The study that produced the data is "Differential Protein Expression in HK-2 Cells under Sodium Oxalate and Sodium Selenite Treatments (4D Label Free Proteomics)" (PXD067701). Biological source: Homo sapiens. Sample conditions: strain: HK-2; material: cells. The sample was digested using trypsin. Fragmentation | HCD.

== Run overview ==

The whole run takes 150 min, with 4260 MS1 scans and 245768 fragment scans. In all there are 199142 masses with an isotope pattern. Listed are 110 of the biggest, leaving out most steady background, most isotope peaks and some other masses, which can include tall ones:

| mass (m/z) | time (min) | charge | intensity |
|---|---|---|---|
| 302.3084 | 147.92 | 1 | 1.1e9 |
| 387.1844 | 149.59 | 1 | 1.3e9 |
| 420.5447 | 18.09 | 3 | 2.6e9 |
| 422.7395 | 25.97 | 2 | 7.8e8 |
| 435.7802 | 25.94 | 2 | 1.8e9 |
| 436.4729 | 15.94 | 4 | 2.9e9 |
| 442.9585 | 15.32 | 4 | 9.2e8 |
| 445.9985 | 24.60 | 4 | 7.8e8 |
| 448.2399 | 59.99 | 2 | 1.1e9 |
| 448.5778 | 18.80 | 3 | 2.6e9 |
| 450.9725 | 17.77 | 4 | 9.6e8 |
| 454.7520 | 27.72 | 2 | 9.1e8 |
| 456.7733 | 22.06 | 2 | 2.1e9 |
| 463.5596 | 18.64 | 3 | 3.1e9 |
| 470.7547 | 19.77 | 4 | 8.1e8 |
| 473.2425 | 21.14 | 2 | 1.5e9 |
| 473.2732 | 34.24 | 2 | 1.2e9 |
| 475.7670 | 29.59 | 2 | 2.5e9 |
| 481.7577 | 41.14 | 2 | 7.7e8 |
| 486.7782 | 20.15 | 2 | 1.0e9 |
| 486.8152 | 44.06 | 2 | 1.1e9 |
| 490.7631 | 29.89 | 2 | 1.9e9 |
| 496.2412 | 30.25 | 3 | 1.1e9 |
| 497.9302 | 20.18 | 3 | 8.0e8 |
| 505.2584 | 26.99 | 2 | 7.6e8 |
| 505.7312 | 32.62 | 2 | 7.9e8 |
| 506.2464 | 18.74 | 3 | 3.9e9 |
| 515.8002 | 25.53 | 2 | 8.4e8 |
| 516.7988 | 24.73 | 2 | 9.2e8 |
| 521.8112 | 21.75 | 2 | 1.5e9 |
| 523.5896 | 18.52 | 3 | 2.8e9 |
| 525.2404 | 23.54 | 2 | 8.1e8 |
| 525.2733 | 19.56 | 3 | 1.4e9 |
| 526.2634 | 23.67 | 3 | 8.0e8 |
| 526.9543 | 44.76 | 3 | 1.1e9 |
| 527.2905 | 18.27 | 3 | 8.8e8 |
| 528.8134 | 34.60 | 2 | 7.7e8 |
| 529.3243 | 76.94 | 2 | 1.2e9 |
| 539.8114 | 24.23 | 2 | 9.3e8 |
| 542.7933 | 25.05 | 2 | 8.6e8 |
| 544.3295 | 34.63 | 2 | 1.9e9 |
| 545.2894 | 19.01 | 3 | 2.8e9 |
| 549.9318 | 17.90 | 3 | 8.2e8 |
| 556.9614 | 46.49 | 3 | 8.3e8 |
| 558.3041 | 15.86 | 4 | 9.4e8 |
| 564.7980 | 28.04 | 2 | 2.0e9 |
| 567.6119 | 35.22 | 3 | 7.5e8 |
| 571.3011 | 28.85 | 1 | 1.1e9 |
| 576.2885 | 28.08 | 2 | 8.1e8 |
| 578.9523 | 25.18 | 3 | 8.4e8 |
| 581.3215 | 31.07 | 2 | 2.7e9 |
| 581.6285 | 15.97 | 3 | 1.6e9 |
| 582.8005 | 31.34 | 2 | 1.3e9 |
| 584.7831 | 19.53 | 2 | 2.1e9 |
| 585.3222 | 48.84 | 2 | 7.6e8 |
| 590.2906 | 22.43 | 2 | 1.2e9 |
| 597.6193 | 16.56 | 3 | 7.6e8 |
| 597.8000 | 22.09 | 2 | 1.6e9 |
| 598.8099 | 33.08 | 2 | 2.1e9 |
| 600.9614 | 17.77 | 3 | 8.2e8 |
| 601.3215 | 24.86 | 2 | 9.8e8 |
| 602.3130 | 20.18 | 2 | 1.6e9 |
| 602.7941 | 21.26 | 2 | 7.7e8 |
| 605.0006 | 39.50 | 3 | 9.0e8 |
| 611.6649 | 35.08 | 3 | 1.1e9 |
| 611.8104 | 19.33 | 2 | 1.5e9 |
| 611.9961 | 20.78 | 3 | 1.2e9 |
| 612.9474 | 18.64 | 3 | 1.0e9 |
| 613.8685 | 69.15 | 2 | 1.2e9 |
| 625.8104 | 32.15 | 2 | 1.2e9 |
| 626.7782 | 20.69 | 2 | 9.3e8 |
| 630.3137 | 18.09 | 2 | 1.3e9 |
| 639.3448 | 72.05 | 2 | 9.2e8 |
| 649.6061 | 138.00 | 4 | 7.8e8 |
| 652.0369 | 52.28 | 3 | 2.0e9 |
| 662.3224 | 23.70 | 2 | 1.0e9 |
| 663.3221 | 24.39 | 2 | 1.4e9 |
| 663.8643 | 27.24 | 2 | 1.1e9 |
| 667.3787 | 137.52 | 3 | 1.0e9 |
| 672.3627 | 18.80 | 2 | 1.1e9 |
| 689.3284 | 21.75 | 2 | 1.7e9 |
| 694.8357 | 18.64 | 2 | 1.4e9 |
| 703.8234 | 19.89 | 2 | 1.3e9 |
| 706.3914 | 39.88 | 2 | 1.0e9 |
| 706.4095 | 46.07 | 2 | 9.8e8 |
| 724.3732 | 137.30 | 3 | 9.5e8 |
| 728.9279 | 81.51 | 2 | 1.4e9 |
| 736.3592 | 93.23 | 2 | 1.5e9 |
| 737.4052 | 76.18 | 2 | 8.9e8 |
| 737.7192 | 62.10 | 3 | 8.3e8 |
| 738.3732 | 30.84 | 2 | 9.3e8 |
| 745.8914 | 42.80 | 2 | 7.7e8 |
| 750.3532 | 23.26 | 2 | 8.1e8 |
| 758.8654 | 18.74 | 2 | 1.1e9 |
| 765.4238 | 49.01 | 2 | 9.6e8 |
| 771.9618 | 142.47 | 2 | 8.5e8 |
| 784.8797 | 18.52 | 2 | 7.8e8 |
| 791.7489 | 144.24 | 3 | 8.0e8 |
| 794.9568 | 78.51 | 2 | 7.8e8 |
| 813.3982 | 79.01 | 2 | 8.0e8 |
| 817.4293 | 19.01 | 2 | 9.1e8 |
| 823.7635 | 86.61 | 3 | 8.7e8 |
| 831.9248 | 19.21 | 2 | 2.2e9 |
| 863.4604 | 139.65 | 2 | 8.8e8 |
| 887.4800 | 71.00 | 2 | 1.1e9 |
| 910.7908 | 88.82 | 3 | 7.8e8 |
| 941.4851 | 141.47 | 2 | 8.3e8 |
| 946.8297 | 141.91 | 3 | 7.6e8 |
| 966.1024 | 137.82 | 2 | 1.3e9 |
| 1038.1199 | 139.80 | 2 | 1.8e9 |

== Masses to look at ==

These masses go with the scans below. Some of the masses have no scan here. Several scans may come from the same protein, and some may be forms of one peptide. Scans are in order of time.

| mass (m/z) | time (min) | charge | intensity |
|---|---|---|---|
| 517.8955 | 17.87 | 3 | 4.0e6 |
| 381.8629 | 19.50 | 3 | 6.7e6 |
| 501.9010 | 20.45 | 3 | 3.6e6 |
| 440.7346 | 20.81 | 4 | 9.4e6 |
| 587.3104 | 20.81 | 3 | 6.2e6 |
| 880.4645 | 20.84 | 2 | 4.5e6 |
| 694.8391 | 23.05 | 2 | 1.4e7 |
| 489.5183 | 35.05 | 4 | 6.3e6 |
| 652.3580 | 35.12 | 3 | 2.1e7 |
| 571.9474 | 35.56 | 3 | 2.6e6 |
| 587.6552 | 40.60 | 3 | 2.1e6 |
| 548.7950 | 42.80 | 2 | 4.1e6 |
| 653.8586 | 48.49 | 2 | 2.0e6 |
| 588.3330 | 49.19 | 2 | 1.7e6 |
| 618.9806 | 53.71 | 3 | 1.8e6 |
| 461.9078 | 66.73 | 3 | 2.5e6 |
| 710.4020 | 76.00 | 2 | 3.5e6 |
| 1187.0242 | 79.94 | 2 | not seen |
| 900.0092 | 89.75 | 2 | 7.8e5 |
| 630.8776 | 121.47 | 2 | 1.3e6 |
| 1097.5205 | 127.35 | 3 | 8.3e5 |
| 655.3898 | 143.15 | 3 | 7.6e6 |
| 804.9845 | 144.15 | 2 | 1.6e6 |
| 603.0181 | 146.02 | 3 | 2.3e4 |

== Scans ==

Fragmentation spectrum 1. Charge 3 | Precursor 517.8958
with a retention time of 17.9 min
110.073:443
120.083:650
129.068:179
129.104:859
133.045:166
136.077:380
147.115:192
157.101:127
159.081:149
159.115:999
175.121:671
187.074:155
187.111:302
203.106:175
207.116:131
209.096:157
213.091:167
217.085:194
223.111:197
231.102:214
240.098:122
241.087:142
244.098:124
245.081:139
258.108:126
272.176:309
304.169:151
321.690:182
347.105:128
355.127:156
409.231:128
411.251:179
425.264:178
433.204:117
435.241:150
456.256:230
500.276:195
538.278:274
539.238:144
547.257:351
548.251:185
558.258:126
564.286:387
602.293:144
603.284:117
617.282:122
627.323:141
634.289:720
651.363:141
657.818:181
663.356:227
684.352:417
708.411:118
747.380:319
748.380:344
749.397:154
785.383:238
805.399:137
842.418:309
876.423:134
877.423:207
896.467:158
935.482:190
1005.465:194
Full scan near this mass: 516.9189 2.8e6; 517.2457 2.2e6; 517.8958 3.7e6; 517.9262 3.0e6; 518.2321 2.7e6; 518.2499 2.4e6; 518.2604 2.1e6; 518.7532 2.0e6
Interpreted peaks: 175.121 = y1 +R, 425.264 = y3 +HI, 627.323 = y5 +SD, 684.352 = y6 +G, 785.383 = y7 +T, 842.418 = y8 +G, 603.284 = y11²⁺ +ESF, 347.105 = b3 +C(cam)GE, 133.045 = a1, 110.073 = imm(H), 120.083 = imm(F)
What it could be: {"C(cam)GEESFGTGSDHIR": 0.80, "C(cam)GEESFGTGSDHLR": 0.20}
These differ only by I and L, which have the same mass.
From: Phosphoglucomutase-1 (PGM1, P36871) (or a close relative)

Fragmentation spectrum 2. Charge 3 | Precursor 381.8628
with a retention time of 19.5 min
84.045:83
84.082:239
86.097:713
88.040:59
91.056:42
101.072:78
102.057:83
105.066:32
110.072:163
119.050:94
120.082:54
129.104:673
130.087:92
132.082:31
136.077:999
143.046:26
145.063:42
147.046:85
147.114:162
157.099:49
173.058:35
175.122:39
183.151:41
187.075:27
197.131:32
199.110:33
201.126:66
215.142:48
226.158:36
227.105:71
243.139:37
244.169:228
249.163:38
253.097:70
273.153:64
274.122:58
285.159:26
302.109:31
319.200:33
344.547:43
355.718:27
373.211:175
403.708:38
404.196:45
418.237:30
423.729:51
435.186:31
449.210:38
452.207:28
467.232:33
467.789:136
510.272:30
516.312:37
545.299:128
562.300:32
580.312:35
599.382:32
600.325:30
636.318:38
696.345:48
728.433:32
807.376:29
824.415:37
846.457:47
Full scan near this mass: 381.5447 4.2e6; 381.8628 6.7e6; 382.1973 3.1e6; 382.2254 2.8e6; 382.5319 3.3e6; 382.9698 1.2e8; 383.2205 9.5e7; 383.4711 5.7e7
Interpreted peaks: 147.114 = y1 +K, 373.211 = y3 +PE, 510.272 = y4 +H, 696.345 = y5 +W, 824.415 = y6 +Q, 129.104 = y1-H2O, 130.087 = y1-NH3, 403.708 = y6-H2O²⁺, 404.196 = y6-NH3²⁺, 285.159 = int. GVQ, 452.207 = int. QWH, 84.045 = imm(E-H2O), 84.082 = imm(K-NH3), 101.072 = imm(Q), 102.057 = imm(E), 110.072 = imm(H), 136.077 = imm(Y)
What it could be: {"YGVQWHPEK": 0.90}
From: Gamma-glutamyl hydrolase (GGH, Q92820)

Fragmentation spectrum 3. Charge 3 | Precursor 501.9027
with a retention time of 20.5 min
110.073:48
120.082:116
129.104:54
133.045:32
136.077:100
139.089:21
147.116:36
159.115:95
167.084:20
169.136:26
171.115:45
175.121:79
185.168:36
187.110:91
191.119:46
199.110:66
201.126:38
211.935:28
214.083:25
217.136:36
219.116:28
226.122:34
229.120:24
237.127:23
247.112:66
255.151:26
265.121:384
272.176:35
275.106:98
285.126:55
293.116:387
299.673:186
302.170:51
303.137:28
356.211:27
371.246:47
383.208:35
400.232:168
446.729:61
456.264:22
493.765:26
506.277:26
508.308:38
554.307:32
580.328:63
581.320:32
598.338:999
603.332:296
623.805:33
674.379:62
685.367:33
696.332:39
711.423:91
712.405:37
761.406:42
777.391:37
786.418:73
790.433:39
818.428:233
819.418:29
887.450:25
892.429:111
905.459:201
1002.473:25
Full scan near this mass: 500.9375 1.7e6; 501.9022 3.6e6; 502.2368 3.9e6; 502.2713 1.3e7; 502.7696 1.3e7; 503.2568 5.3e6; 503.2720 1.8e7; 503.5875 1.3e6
Interpreted peaks: 175.121 = y1 +R, 371.246 = y3 +PV, 508.308 = y4 +H, 1002.473 = y8, 623.805 = y10²⁺ +PF, 133.045 = a1, 110.073 = imm(H), 120.082 = imm(F), 136.077 = imm(Y)
What it could be: {"C(cam)PPFYESDHPVR": 0.45}
From: Nuclear pore complex protein Nup214 (NUP214, P35658), if the peptide is right

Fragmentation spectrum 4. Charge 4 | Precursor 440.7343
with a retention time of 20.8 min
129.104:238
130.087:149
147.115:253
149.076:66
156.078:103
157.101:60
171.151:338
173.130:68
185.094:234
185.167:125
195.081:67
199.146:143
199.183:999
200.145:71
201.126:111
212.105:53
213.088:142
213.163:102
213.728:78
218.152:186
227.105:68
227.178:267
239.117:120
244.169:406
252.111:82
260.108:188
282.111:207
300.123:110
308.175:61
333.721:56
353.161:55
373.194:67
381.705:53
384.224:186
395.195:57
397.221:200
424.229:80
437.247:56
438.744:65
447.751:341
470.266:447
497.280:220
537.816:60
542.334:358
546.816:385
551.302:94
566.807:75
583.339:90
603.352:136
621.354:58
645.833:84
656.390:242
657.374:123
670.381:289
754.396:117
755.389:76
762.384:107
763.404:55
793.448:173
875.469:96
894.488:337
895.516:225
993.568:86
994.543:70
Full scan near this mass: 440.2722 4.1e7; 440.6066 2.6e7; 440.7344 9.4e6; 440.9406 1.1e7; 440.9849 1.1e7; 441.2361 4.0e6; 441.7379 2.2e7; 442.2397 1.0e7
Interpreted peaks: 147.115 = y1 +K, 754.396 = y7, 566.807 = y11²⁺, 645.833 = y13²⁺ +SA, 260.108 = b2 +MQ, 373.194 = b3 +L, 129.104 = y1-H2O, 130.087 = y1-NH3, 755.389 = b15-NH3²⁺
What it could be: {"MQLPSAAGLHPTGHQSK": 0.90}
From: Ribosome biogenesis regulatory protein homolog (RRS1, Q15050)

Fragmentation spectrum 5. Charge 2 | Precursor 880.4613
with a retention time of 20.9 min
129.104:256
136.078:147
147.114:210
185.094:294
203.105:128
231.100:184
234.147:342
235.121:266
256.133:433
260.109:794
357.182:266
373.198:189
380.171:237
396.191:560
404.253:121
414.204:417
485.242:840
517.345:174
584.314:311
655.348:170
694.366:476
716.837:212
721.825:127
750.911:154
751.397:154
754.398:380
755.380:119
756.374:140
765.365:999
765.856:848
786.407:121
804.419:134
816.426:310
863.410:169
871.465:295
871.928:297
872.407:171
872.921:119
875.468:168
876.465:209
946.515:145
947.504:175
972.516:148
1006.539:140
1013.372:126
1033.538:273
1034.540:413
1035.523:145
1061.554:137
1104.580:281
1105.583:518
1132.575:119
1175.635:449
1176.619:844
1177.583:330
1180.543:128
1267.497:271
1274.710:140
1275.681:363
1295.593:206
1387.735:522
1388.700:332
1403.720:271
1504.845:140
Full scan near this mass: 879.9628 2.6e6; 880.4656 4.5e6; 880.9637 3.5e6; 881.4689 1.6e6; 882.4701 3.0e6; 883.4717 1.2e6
The same neutral mass as scan 4, at another charge and at about the same time. Shared peaks include that scan's b2, b3, y1 and y7.
Interpreted peaks: 147.114 = y1 +K, 234.147 = y2 +S, 754.398 = y7, 1061.554 = y10 +GLH, 1132.575 = y11 +A, 1387.735 = y14 +PSA, 694.366 = y14²⁺, 750.911 = y15²⁺ +L, 260.109 = b2 +MQ, 373.198 = b3 +L, 756.374 = b8, 1006.539 = b10 +LH, 129.104 = y1-H2O, 755.380 = b15-NH3²⁺, 871.465 = parent-H2O²⁺, 871.928 = parent-NH3²⁺
What it could be: {"MQLPSAAGLHPTGHQSK": 0.99}
From: Ribosome biogenesis regulatory protein homolog (RRS1, Q15050)

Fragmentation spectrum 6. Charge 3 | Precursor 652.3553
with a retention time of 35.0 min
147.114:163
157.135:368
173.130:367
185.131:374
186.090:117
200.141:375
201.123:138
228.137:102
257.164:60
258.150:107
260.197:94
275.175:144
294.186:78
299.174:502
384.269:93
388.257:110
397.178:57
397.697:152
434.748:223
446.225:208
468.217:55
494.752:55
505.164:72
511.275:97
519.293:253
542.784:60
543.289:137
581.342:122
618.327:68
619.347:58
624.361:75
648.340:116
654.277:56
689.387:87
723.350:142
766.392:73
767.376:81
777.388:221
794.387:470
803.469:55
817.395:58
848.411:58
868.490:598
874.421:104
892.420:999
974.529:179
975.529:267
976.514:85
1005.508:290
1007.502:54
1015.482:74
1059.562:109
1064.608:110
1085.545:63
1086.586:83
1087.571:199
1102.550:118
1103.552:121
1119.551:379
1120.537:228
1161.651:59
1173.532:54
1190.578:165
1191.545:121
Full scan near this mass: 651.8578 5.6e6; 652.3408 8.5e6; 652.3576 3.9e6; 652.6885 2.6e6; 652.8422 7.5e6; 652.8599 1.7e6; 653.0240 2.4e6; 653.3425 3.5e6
Interpreted peaks: 511.275 = y4, 624.361 = y5 +L, 868.490 = y7 +PF, 434.748 = y7²⁺, 1064.608 = y9 +PV, 1161.651 = y10 +P, 581.342 = y10²⁺, 723.350 = b6, 794.387 = b7 +A, 397.697 = b7²⁺, 446.225 = b8²⁺ +P, 494.752 = b9²⁺ +P, 1087.571 = b10 +V, 874.421 = b8-NH3, 766.392 = a7, 1059.562 = a10, 294.186 = int. PPV
What it could be: {"RPPENEAPPVPFLHAQR": 0.90}
From: GPI-anchor transamidase component PIGT (PIGT, Q969N2)

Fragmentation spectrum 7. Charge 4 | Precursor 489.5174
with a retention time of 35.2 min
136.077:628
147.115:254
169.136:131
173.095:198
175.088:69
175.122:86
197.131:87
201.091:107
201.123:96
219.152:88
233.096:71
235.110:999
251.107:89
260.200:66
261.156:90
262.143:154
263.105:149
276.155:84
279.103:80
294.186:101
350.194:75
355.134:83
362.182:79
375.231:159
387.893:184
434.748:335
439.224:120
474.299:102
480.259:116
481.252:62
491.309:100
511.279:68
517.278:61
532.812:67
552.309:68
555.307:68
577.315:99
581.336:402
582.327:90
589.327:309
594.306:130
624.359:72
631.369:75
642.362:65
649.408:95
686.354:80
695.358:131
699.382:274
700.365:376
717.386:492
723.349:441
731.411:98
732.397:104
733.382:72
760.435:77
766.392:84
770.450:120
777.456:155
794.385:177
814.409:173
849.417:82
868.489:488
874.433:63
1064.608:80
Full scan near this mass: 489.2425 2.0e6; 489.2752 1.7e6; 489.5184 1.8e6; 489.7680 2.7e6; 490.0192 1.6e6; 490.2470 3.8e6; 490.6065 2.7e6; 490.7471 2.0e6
The same neutral mass as scan 6, in a different charge state and at about the same time. Recurring here: scan 6's b6, b7, y4, y5, y7, y7²⁺, y9 and y10²⁺.
Interpreted peaks: 175.122 = y1 +R, 511.279 = y4 +HAQ, 624.359 = y5 +L, 868.489 = y7 +PF, 434.748 = y7²⁺, 1064.608 = y9 +PV, 532.812 = y9²⁺, 581.336 = y10²⁺ +P, 387.893 = y10³⁺, 480.259 = b4, 594.306 = b5 +N, 723.349 = b6 +E, 362.182 = b6²⁺, 794.385 = b7 +A, 695.358 = a6, 766.392 = a7, 294.186 = int. PPV
What it could be: {"RPPENEAPPVPFLHAQR": 0.99}
From: GPI-anchor transamidase component PIGT (PIGT, Q969N2)

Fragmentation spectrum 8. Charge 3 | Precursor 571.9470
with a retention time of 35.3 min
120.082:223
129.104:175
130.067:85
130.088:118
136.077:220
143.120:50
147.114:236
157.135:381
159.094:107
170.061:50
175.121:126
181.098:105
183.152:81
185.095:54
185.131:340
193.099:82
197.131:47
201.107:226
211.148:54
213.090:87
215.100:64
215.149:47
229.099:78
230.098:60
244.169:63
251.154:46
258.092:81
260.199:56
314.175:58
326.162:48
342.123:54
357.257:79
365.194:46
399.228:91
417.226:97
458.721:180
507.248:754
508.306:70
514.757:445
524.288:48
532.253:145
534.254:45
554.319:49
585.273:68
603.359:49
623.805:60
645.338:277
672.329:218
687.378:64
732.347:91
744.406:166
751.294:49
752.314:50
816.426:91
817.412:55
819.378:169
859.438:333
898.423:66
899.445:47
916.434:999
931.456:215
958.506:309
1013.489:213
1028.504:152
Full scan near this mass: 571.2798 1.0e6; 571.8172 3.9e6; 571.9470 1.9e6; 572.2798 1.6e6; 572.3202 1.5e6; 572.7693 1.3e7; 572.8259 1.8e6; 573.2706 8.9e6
Interpreted peaks: 175.121 = y1 +R, 508.306 = y4 +HPV, 623.805 = y10²⁺, 672.329 = y11²⁺ +P, 183.152 = a2, 120.082 = imm(F), 136.077 = imm(Y)
What it could be: {"IPC(cam)PPFYESDHPVR": 0.45}
From: Nuclear pore complex protein Nup214 (NUP214, P35658), if the peptide is right

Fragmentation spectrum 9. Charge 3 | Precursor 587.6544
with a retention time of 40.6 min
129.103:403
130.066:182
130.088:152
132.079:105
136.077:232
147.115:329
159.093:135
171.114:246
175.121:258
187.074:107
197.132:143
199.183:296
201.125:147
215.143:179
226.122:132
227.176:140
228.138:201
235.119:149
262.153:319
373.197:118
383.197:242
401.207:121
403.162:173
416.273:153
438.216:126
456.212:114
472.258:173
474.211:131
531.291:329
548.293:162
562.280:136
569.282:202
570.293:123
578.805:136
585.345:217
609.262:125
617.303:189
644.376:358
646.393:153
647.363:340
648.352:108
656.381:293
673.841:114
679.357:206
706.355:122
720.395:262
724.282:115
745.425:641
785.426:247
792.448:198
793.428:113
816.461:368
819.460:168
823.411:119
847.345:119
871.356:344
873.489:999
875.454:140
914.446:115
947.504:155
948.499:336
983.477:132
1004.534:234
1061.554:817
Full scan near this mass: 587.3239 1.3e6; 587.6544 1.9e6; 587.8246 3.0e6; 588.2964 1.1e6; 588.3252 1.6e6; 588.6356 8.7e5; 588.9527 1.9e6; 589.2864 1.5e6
Interpreted peaks: 147.115 = y1 +K, 548.293 = y4 +C(cam)LQ, 647.363 = y5 +V, 472.258 = b4, 585.345 = b5 +L, 656.381 = b6 +A, 785.426 = b7 +E, 129.103 = y1-H2O, 130.088 = y1-NH3
What it could be: {"RSEVLAEESIVC(cam)LQK": 0.99}
From: Protein regulator of cytokinesis 1 (PRC1, O43663)
Another precursor seems to contribute: IGMGATLDIQR, 2+, precursor 587.82. Ions: 171.114 = b2, 175.121 = y1, 644.376 = y5, 745.425 = y6, 873.489 = y8, 1004.534 = y9, 1061.554 = y10

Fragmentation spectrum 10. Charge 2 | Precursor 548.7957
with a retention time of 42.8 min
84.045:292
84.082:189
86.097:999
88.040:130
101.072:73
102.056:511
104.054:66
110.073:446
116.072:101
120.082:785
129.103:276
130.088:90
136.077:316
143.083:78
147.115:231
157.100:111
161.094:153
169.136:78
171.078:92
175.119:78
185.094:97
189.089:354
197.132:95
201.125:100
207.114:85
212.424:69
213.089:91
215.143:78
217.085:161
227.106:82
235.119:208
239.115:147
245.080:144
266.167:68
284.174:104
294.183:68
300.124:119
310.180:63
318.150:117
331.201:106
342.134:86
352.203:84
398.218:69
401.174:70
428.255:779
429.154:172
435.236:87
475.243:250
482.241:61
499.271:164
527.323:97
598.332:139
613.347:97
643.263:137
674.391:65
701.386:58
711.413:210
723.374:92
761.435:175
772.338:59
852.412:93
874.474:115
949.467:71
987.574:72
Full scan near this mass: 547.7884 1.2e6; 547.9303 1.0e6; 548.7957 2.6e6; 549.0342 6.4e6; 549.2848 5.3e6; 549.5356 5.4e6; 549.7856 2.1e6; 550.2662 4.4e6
Interpreted peaks: 147.115 = y1 +K, 331.201 = y3 +PS, 428.255 = y4 +P, 527.323 = y5 +V, 674.391 = y6 +F, 189.089 = b2 +ST, 129.103 = y1-H2O, 130.088 = y1-NH3, 171.078 = b2-H2O, 318.150 = b3-H2O, 161.094 = a2, 294.183 = int. VPP, 84.082 = imm(K-NH3), 120.082 = imm(F)
What it could be: {"STFSFVPPSK": 0.99}
From: Nuclear pore complex protein Nup214 (NUP214, P35658)

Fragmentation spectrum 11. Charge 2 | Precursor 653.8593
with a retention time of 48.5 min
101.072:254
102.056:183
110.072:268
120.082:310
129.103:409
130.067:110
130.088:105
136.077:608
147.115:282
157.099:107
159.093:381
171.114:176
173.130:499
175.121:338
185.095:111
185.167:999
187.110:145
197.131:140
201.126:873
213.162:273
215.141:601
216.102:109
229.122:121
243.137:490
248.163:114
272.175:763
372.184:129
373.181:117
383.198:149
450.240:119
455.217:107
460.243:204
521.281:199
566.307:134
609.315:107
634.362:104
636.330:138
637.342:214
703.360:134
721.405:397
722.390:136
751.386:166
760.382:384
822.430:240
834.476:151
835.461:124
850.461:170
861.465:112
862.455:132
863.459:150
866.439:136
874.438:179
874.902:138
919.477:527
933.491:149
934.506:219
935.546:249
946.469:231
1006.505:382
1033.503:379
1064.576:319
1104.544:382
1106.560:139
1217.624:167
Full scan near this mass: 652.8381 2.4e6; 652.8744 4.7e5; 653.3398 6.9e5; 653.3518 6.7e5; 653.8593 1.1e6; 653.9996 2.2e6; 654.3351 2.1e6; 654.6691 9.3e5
Interpreted peaks: 147.115 = y1 +K, 248.163 = y2 +T, 450.240 = y4 +MA, 521.281 = y5 +A, 634.362 = y6 +I, 721.405 = y7 +S, 834.476 = y8 +I, 935.546 = y9 +T, 1064.576 = y10 +E, 243.137 = b2 +IE, 372.184 = b3 +E, 129.103 = y1-H2O, 130.088 = y1-NH3, 455.217 = b4-H2O, 215.141 = a2, 102.056 = imm(E)
What it could be: {"IEETISIAMATK": 0.99}
From: Golgi SNAP receptor complex member 1 (GOSR1, O95249)

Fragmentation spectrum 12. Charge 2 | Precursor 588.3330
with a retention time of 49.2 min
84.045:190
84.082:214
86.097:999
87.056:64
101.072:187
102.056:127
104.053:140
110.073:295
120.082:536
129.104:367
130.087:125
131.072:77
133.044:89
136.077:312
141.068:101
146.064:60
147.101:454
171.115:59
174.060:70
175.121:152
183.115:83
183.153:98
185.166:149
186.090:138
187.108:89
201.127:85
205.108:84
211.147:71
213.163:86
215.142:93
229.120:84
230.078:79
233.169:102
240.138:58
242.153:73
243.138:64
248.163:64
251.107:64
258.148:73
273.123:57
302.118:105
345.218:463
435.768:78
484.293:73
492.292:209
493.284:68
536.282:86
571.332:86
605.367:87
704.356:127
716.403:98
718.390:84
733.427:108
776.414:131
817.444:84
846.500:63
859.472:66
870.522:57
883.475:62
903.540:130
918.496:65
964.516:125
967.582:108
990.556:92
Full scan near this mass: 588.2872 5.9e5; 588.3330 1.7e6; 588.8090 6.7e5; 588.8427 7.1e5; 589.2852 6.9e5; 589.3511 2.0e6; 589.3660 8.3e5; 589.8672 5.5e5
Interpreted peaks: 248.163 = y2 +TK, 345.218 = y3 +P, 492.292 = y4 +F, 605.367 = y5 +I, 733.427 = y6 +Q, 846.500 = y7 +L, 903.540 = y8 +G, 990.556 = y9 +S, 186.090 = b3 +GGA, 273.123 = b4 +S, 129.104 = y1-H2O, 130.087 = y1-NH3, 716.403 = y6-NH3, 87.056 = a2, 240.138 = int. SGL-H2O, 258.148 = int. SGL, 84.045 = imm(Q-NH3), 84.082 = imm(K-NH3), 86.097 = imm(L/I), 101.072 = imm(Q), 120.082 = imm(F)
What it could be: {"GGASGLQIFPTK": 0.99}
From: Nuclear pore complex protein Nup214 (NUP214, P35658)

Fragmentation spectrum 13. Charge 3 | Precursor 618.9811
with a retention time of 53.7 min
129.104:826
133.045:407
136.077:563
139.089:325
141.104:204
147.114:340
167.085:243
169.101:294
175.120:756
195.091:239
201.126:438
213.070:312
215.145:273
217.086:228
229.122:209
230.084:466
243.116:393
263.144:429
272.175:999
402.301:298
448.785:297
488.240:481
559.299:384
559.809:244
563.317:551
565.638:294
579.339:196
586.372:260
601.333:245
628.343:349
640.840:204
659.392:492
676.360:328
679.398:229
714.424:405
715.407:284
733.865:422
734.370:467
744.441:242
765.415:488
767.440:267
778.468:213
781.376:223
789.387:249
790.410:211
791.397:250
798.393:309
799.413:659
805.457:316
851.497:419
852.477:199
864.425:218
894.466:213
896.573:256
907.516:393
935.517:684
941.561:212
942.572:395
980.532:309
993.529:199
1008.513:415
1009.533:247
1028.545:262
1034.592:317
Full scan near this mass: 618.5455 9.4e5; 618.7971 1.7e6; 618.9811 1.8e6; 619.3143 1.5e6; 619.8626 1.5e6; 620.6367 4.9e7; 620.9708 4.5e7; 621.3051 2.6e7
Interpreted peaks: 175.120 = y1 +R, 272.175 = y2 +P, 628.343 = y5 +NLE, 765.415 = y6 +H, 935.517 = y8 +GL, 1034.592 = y9 +V, 799.413 = y14²⁺, 565.638 = y15³⁺ +P, 790.410 = y14-H2O²⁺, 133.045 = a1, 136.077 = imm(Y)
What it could be: {"C(cam)PPAYTMVGLHNLEPR": 0.90}
From: Inactive tyrosine-protein kinase PRAG1 (PRAG1, Q86YV5)

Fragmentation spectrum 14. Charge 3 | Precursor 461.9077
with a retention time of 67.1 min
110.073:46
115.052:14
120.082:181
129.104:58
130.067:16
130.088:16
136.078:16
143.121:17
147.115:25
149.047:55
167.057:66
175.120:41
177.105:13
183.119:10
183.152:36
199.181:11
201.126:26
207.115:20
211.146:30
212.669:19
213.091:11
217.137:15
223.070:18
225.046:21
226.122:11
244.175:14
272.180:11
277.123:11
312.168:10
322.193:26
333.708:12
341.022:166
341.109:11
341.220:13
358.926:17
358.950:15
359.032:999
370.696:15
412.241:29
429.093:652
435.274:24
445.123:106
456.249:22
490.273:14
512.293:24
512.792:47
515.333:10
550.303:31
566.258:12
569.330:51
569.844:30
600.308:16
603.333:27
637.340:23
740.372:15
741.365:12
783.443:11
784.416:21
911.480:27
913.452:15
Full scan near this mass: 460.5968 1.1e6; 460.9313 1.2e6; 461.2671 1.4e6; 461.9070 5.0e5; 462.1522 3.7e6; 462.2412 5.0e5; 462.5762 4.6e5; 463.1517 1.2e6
Interpreted peaks: 175.120 = y1 +R, 322.193 = y2 +F, 435.274 = y3 +I, 550.303 = y4 +D, 637.340 = y5 +S, 784.416 = y6 +F, 913.452 = y7 +E, 115.052 = b2 +GG, 600.308 = b6, 120.082 = imm(F)
What it could be: {"GGLDKEFSDIFR": 0.90}
From: Vesicle-fusing ATPase (NSF, P46459)

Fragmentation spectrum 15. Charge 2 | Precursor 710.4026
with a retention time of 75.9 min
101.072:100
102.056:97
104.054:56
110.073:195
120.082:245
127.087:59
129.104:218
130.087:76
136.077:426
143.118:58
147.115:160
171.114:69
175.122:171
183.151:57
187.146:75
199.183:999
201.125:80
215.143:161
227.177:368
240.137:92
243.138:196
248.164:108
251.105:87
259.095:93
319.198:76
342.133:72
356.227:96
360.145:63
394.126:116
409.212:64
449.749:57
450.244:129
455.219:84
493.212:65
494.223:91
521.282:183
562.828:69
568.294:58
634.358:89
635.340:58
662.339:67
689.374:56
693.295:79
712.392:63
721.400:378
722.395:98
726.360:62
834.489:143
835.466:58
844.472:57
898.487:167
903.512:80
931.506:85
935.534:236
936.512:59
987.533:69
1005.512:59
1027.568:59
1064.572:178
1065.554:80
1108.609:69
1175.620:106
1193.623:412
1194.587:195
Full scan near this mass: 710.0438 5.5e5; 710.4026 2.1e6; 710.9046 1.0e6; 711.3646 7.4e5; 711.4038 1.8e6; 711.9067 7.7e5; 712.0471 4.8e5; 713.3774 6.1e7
Against scan 11, this peptide measures about 113.09 Da heavier. Recurring here: scan 11's y2, y4, y5, y6, y7, y8, y9 and y10. Moved by the same mass: that scan's b2 to 356.227 (b3 here).
Interpreted peaks: 147.115 = y1 +K, 248.164 = y2 +T, 319.198 = y3 +A, 450.244 = y4 +M, 521.282 = y5 +A, 634.358 = y6 +I, 721.400 = y7 +S, 834.489 = y8 +I, 935.534 = y9 +T, 1064.572 = y10 +E, 1193.623 = y11 +E, 227.177 = b2 +LI, 356.227 = b3 +E, 129.104 = y1-H2O, 130.087 = y1-NH3, 1175.620 = y11-H2O, 199.183 = a2, 187.146 = int. TI-CO, 201.125 = int. IS, 215.143 = int. TI, 243.138 = int. IE, 259.095 = int. EE, 342.133 = int. EET-H2O, 360.145 = int. EET, 102.056 = imm(E), 104.054 = imm(M)
What it could be: {"LIEETISIAMATK": 0.99}
From: Golgi SNAP receptor complex member 1 (GOSR1, O95249)

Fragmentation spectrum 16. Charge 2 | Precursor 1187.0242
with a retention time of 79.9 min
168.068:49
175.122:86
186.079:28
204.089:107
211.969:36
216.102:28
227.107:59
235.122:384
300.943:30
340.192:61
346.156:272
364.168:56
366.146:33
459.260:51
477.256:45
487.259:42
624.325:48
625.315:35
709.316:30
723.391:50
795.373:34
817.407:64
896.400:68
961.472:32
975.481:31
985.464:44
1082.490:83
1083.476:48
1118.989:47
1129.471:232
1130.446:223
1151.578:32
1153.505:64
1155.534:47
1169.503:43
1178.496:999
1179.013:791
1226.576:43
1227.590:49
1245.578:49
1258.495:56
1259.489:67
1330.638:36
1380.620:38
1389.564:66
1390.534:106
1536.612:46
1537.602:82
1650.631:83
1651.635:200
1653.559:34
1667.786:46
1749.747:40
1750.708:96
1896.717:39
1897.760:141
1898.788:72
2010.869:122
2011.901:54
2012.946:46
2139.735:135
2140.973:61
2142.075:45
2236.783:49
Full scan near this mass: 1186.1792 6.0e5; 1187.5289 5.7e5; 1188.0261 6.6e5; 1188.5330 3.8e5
Interpreted peaks: 175.122 = y1 +R, 709.316 = y6, 1129.471 = y9 +PC(cam)Y, 1258.495 = y10 +E, 1389.564 = y11 +M, 1536.612 = y12 +F, 1650.631 = y13 +N, 1749.747 = y14 +V, 235.122 = b2 +HP, 364.168 = b3 +E, 477.256 = b4 +I, 624.325 = b5 +F, 723.391 = b6 +V, 346.156 = b3-H2O, 1226.576 = b10-H2O, 1227.590 = b10-NH3, 896.400 = b15-NH3²⁺, 1178.496 = parent-NH3²⁺, 340.192 = int. PEI, 487.259 = int. PEIF, 1259.489 = y10 M+1
What it could be: {"HPEIFVNFMEPC(cam)YGSC(cam)TER": 0.90}
From: Nuclear pore complex protein Nup214 (NUP214, P35658)

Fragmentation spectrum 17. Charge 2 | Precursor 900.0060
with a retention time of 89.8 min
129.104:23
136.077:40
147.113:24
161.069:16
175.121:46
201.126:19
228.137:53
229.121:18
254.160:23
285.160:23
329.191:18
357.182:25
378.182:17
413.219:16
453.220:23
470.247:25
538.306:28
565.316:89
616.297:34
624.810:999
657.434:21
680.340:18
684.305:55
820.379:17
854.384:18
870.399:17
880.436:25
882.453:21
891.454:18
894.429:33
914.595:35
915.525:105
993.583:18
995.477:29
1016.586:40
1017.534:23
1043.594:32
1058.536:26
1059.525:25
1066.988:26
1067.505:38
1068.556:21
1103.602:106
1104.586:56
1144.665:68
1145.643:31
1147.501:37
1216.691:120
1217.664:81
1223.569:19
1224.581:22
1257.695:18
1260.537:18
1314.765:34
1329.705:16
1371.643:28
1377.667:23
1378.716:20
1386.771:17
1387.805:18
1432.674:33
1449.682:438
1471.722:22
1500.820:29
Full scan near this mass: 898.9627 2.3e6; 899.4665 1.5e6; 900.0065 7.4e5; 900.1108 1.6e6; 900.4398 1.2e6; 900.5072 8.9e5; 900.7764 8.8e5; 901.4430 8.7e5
Interpreted peaks: 175.121 = y1 +R, 915.525 = y8, 1016.586 = y9 +T, 1103.602 = y10 +S, 1216.691 = y11 +L, 1386.771 = y13 +GI, 1500.820 = y14 +N, 413.219 = b4, 470.247 = b5 +G, 453.220 = b5-NH3, 565.316 = b6-H2O
What it could be: {"IGQNGILSTPAVSC(cam)IIR": 0.80}
From: Phosphoglucomutase-1 (PGM1, P36871) (or a close relative), if the peptide is right

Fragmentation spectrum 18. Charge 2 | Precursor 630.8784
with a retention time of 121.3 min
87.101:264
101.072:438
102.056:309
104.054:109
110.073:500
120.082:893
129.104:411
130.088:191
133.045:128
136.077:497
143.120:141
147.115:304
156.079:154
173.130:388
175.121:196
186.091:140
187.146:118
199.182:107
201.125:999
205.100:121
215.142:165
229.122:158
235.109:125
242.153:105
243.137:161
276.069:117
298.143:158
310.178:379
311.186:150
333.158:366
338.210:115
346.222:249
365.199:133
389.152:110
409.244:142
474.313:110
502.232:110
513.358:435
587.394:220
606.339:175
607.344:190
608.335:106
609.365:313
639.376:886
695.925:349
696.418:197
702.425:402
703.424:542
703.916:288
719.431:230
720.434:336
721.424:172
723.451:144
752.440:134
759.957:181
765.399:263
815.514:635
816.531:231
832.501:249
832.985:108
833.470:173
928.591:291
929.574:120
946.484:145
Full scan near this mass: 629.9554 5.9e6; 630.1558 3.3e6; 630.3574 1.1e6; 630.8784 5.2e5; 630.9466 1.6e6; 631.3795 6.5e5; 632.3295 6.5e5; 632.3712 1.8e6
Interpreted peaks: 175.121 = y1 +R, 474.313 = y4 +LVS, 587.394 = y5 +I, 702.425 = y6 +D, 815.514 = y7 +L, 928.591 = y8 +I, 205.100 = b2 +FG, 333.158 = b3 +Q, 101.072 = imm(Q), 120.082 = imm(F)
What it could be: {"FGQILDILVSR": 0.99}
From: U1 small nuclear ribonucleoprotein A (SNRPA, P09012)

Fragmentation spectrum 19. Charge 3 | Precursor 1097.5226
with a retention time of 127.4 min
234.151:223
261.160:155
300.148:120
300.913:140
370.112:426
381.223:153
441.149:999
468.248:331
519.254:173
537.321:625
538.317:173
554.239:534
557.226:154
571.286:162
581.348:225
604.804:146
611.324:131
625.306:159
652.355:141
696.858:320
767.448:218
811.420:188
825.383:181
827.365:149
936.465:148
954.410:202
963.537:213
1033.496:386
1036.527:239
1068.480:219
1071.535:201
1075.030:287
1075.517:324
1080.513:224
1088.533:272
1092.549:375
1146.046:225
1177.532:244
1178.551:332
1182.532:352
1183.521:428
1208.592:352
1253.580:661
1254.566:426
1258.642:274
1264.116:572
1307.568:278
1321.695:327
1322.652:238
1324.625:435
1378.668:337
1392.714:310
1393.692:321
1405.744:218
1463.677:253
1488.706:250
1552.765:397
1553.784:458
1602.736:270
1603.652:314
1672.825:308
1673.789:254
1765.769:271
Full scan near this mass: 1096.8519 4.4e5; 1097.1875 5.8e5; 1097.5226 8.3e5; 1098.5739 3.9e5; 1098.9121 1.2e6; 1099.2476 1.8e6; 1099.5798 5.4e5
Interpreted peaks: 468.248 = y4, 825.383 = y7 +DEL, 1068.480 = y9 +NE, 1182.532 = y10 +N, 1253.580 = y11 +A, 1324.625 = y12 +A, 1765.769 = y15 +YDY, 625.306 = b6, 1208.592 = b11, 604.804 = b11²⁺, 1321.695 = b12 +I, 1392.714 = b13 +A, 696.858 = b13²⁺, 1307.568 = y12-NH3
What it could be: {"ATPAFHPVC(cam)QVIAMYDYAANNEDELSFSK with an M+2 precursor": 0.90}
From: Intersectin-2 (ITSN2, Q9NZM3)

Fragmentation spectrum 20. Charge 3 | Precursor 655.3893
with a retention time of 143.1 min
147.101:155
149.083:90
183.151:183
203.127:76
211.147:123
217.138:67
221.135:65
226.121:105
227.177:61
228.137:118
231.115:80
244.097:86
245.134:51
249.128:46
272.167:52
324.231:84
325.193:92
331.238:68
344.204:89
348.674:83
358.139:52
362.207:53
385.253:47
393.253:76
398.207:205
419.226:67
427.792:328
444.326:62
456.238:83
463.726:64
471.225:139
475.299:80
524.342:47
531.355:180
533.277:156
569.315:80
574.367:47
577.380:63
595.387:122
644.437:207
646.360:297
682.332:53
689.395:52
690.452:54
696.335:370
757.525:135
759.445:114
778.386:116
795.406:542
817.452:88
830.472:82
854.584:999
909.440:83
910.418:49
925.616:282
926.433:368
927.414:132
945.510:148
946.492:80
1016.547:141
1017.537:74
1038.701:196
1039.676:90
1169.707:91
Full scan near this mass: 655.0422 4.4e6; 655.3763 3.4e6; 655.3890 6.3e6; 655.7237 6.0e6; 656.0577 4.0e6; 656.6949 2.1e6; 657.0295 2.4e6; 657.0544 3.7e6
Interpreted peaks: 331.238 = y3 +ALK, 444.326 = y4 +I, 531.355 = y5 +S, 644.437 = y6 +I, 757.525 = y7 +L, 854.584 = y8 +P, 427.792 = y8²⁺, 925.616 = y9 +A, 1038.701 = y10 +L, 228.137 = b2 +IN, 471.225 = b4 +QD, 696.335 = b6 +PQ, 795.406 = b7 +V, 926.433 = b8 +M, 778.386 = b7-NH3, 183.151 = int. PL-CO, 211.147 = int. PL, 217.138 = int. ML-CO, 226.121 = int. PQ, 227.177 = int. LI, 244.097 = int. QD, 245.134 = int. ML, 324.231 = int. PLI, 344.204 = int. VML, 358.139 = int. NQD, 569.315 = int. PQVML, 595.387 = int. PLISIA
What it could be: {"INQDPQVMLAPLISIALK": 0.99}
From: Phosphoglucomutase-1 (PGM1, P36871)

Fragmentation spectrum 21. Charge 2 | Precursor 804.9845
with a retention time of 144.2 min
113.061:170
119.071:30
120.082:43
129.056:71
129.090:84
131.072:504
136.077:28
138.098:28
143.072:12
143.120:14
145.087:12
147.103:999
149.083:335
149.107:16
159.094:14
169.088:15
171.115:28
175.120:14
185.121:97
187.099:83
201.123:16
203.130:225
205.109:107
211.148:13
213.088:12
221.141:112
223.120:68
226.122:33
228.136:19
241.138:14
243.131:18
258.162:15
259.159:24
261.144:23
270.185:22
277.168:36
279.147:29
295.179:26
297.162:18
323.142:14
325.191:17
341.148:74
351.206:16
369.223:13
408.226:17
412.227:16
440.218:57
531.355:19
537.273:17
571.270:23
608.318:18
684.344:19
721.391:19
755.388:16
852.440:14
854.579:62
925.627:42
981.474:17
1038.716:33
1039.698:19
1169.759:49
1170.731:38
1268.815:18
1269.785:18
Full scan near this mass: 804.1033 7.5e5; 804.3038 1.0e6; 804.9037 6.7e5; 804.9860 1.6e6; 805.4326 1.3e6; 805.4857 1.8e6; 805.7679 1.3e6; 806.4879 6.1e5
Against scan 20, the neutral mass is about 355.19 Da lighter. Recurring here: scan 20's y5 and y8. Moved by the same mass: that scan's b6 to 341.148 (b3 here), b7 to 440.218 (b4 here).
Interpreted peaks: 531.355 = y5, 854.579 = y8 +PLI, 1268.815 = y12, 213.088 = b2 +DP, 341.148 = b3 +Q, 440.218 = b4 +V, 684.344 = b6 +ML, 755.388 = b7 +A, 852.440 = b8 +P, 323.142 = b3-H2O
What it could be: {"DPQVMLAPLISIALK": 0.90}
From: Phosphoglucomutase-1 (PGM1, P36871)

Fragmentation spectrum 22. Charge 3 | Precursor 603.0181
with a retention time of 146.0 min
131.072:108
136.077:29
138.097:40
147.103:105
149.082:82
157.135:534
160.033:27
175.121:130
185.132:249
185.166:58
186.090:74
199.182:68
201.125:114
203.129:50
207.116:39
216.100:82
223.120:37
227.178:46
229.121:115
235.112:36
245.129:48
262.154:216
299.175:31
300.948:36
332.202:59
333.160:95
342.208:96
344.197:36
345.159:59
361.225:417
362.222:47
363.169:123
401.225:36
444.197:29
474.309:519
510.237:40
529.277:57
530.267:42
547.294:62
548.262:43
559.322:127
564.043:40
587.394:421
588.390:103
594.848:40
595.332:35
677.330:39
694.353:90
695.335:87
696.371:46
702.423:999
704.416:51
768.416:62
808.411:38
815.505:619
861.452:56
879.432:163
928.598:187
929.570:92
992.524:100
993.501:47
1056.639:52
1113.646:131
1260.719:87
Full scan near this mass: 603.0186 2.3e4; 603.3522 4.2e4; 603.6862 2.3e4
Relative to scan 18, this peptide measures about 546.29 Da heavier. The peaks in common include that scan's y1, y4, y5, y6, y7 and y8. Shifted by that mass: that scan's b3 to 879.432 (b8 here).
Interpreted peaks: 175.121 = y1 +R, 262.154 = y2 +S, 361.225 = y3 +V, 474.309 = y4 +L, 587.394 = y5 +I, 702.423 = y6 +D, 815.505 = y7 +L, 928.598 = y8 +I, 1056.639 = y9 +Q, 1260.719 = y11 +FG, 185.132 = b2 +AI, 332.202 = b3 +F, 547.294 = b5 +SQ, 694.353 = b6 +F, 879.432 = b8 +GQ, 992.524 = b9 +I, 245.129 = y2-NH3, 344.197 = y3-NH3, 401.225 = b4-H2O, 529.277 = b5-H2O, 530.267 = b5-NH3, 677.330 = b6-NH3, 861.452 = b8-H2O, 157.135 = a2, 186.090 = int. GQ, 199.182 = int. IL-CO, 201.125 = int. LD-CO, 207.116 = int. FS-CO, 216.100 = int. SQ, 227.178 = int. IL, 229.121 = int. LD, 235.112 = int. FS, 299.175 = int. GQI, 333.160 = int. QFG, 342.208 = int. ILD, 345.159 = int. FSQ-H2O, 363.169 = int. FSQ, 510.237 = int. FSQF
What it could be: {"AIFSQFGQILDILVSR": 0.99}
From: U1 small nuclear ribonucleoprotein A (SNRPA, P09012)

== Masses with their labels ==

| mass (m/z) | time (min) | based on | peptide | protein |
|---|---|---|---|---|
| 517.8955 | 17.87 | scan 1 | C(cam)GEESFGTGSDHIR (I or L uncertain) | PGM1 (or a close relative) |
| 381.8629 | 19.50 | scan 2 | YGVQWHPEK | GGH |
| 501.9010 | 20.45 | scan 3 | C(cam)PPFYESDHPVR (only a guess) | NUP214, if the peptide is right |
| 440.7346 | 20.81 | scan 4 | MQLPSAAGLHPTGHQSK | RRS1 |
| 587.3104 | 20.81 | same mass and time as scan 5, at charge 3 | MQLPSAAGLHPTGHQSK | RRS1 |
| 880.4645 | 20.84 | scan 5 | MQLPSAAGLHPTGHQSK | RRS1 |
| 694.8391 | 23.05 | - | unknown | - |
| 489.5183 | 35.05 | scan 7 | RPPENEAPPVPFLHAQR | PIGT |
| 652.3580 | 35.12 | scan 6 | RPPENEAPPVPFLHAQR | PIGT |
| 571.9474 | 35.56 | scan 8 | IPC(cam)PPFYESDHPVR (only a guess) | NUP214, if the peptide is right |
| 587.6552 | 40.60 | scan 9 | RSEVLAEESIVC(cam)LQK | PRC1 |
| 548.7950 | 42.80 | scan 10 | STFSFVPPSK | NUP214 |
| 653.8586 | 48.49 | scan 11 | IEETISIAMATK | GOSR1 |
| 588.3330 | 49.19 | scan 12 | GGASGLQIFPTK | NUP214 |
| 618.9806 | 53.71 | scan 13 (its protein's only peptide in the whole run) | C(cam)PPAYTMVGLHNLEPR | PRAG1 (rests on one peptide) |
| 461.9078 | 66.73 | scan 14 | GGLDKEFSDIFR | NSF |
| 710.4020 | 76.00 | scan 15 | LIEETISIAMATK | GOSR1 |
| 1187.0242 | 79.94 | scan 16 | HPEIFVNFMEPC(cam)YGSC(cam)TER | NUP214 |
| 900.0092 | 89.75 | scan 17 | IGQNGILSTPAVSC(cam)IIR (uncertain) | PGM1 (or a close relative), if the peptide is right |
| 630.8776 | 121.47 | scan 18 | FGQILDILVSR | SNRPA |
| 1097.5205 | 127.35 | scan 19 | ATPAFHPVC(cam)QVIAMYDYAANNEDELSFSK with an M+2 precursor | ITSN2 |
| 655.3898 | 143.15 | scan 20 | INQDPQVMLAPLISIALK | PGM1 |
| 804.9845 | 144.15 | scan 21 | DPQVMLAPLISIALK | PGM1 |
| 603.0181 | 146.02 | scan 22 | AIFSQFGQILDILVSR | SNRPA |

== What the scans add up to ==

- Scans 1, 20 and 21: 3 peptides of Phosphoglucomutase-1 (PGM1, P36871). These scans cover residues 374-387 and 528-545 of its 562 residues. 1 of the peptides could also come from a close relative. Scan 17 may belong here too.
- Scans 10, 12 and 16: 3 peptides of Nuclear pore complex protein Nup214 (NUP214, P35658). These scans cover residues 54-65, 283-301 and 518-527 of its 2090 residues. Scans 3 and 8 may belong here too.
- Scans 11 and 15: 2 peptides of Golgi SNAP receptor complex member 1 (GOSR1, O95249). These scans cover residues 176-188 of its 250 residues.
- Scans 18 and 22: 2 peptides of U1 small nuclear ribonucleoprotein A (SNRPA, P09012). These scans cover residues 32-47 of its 282 residues.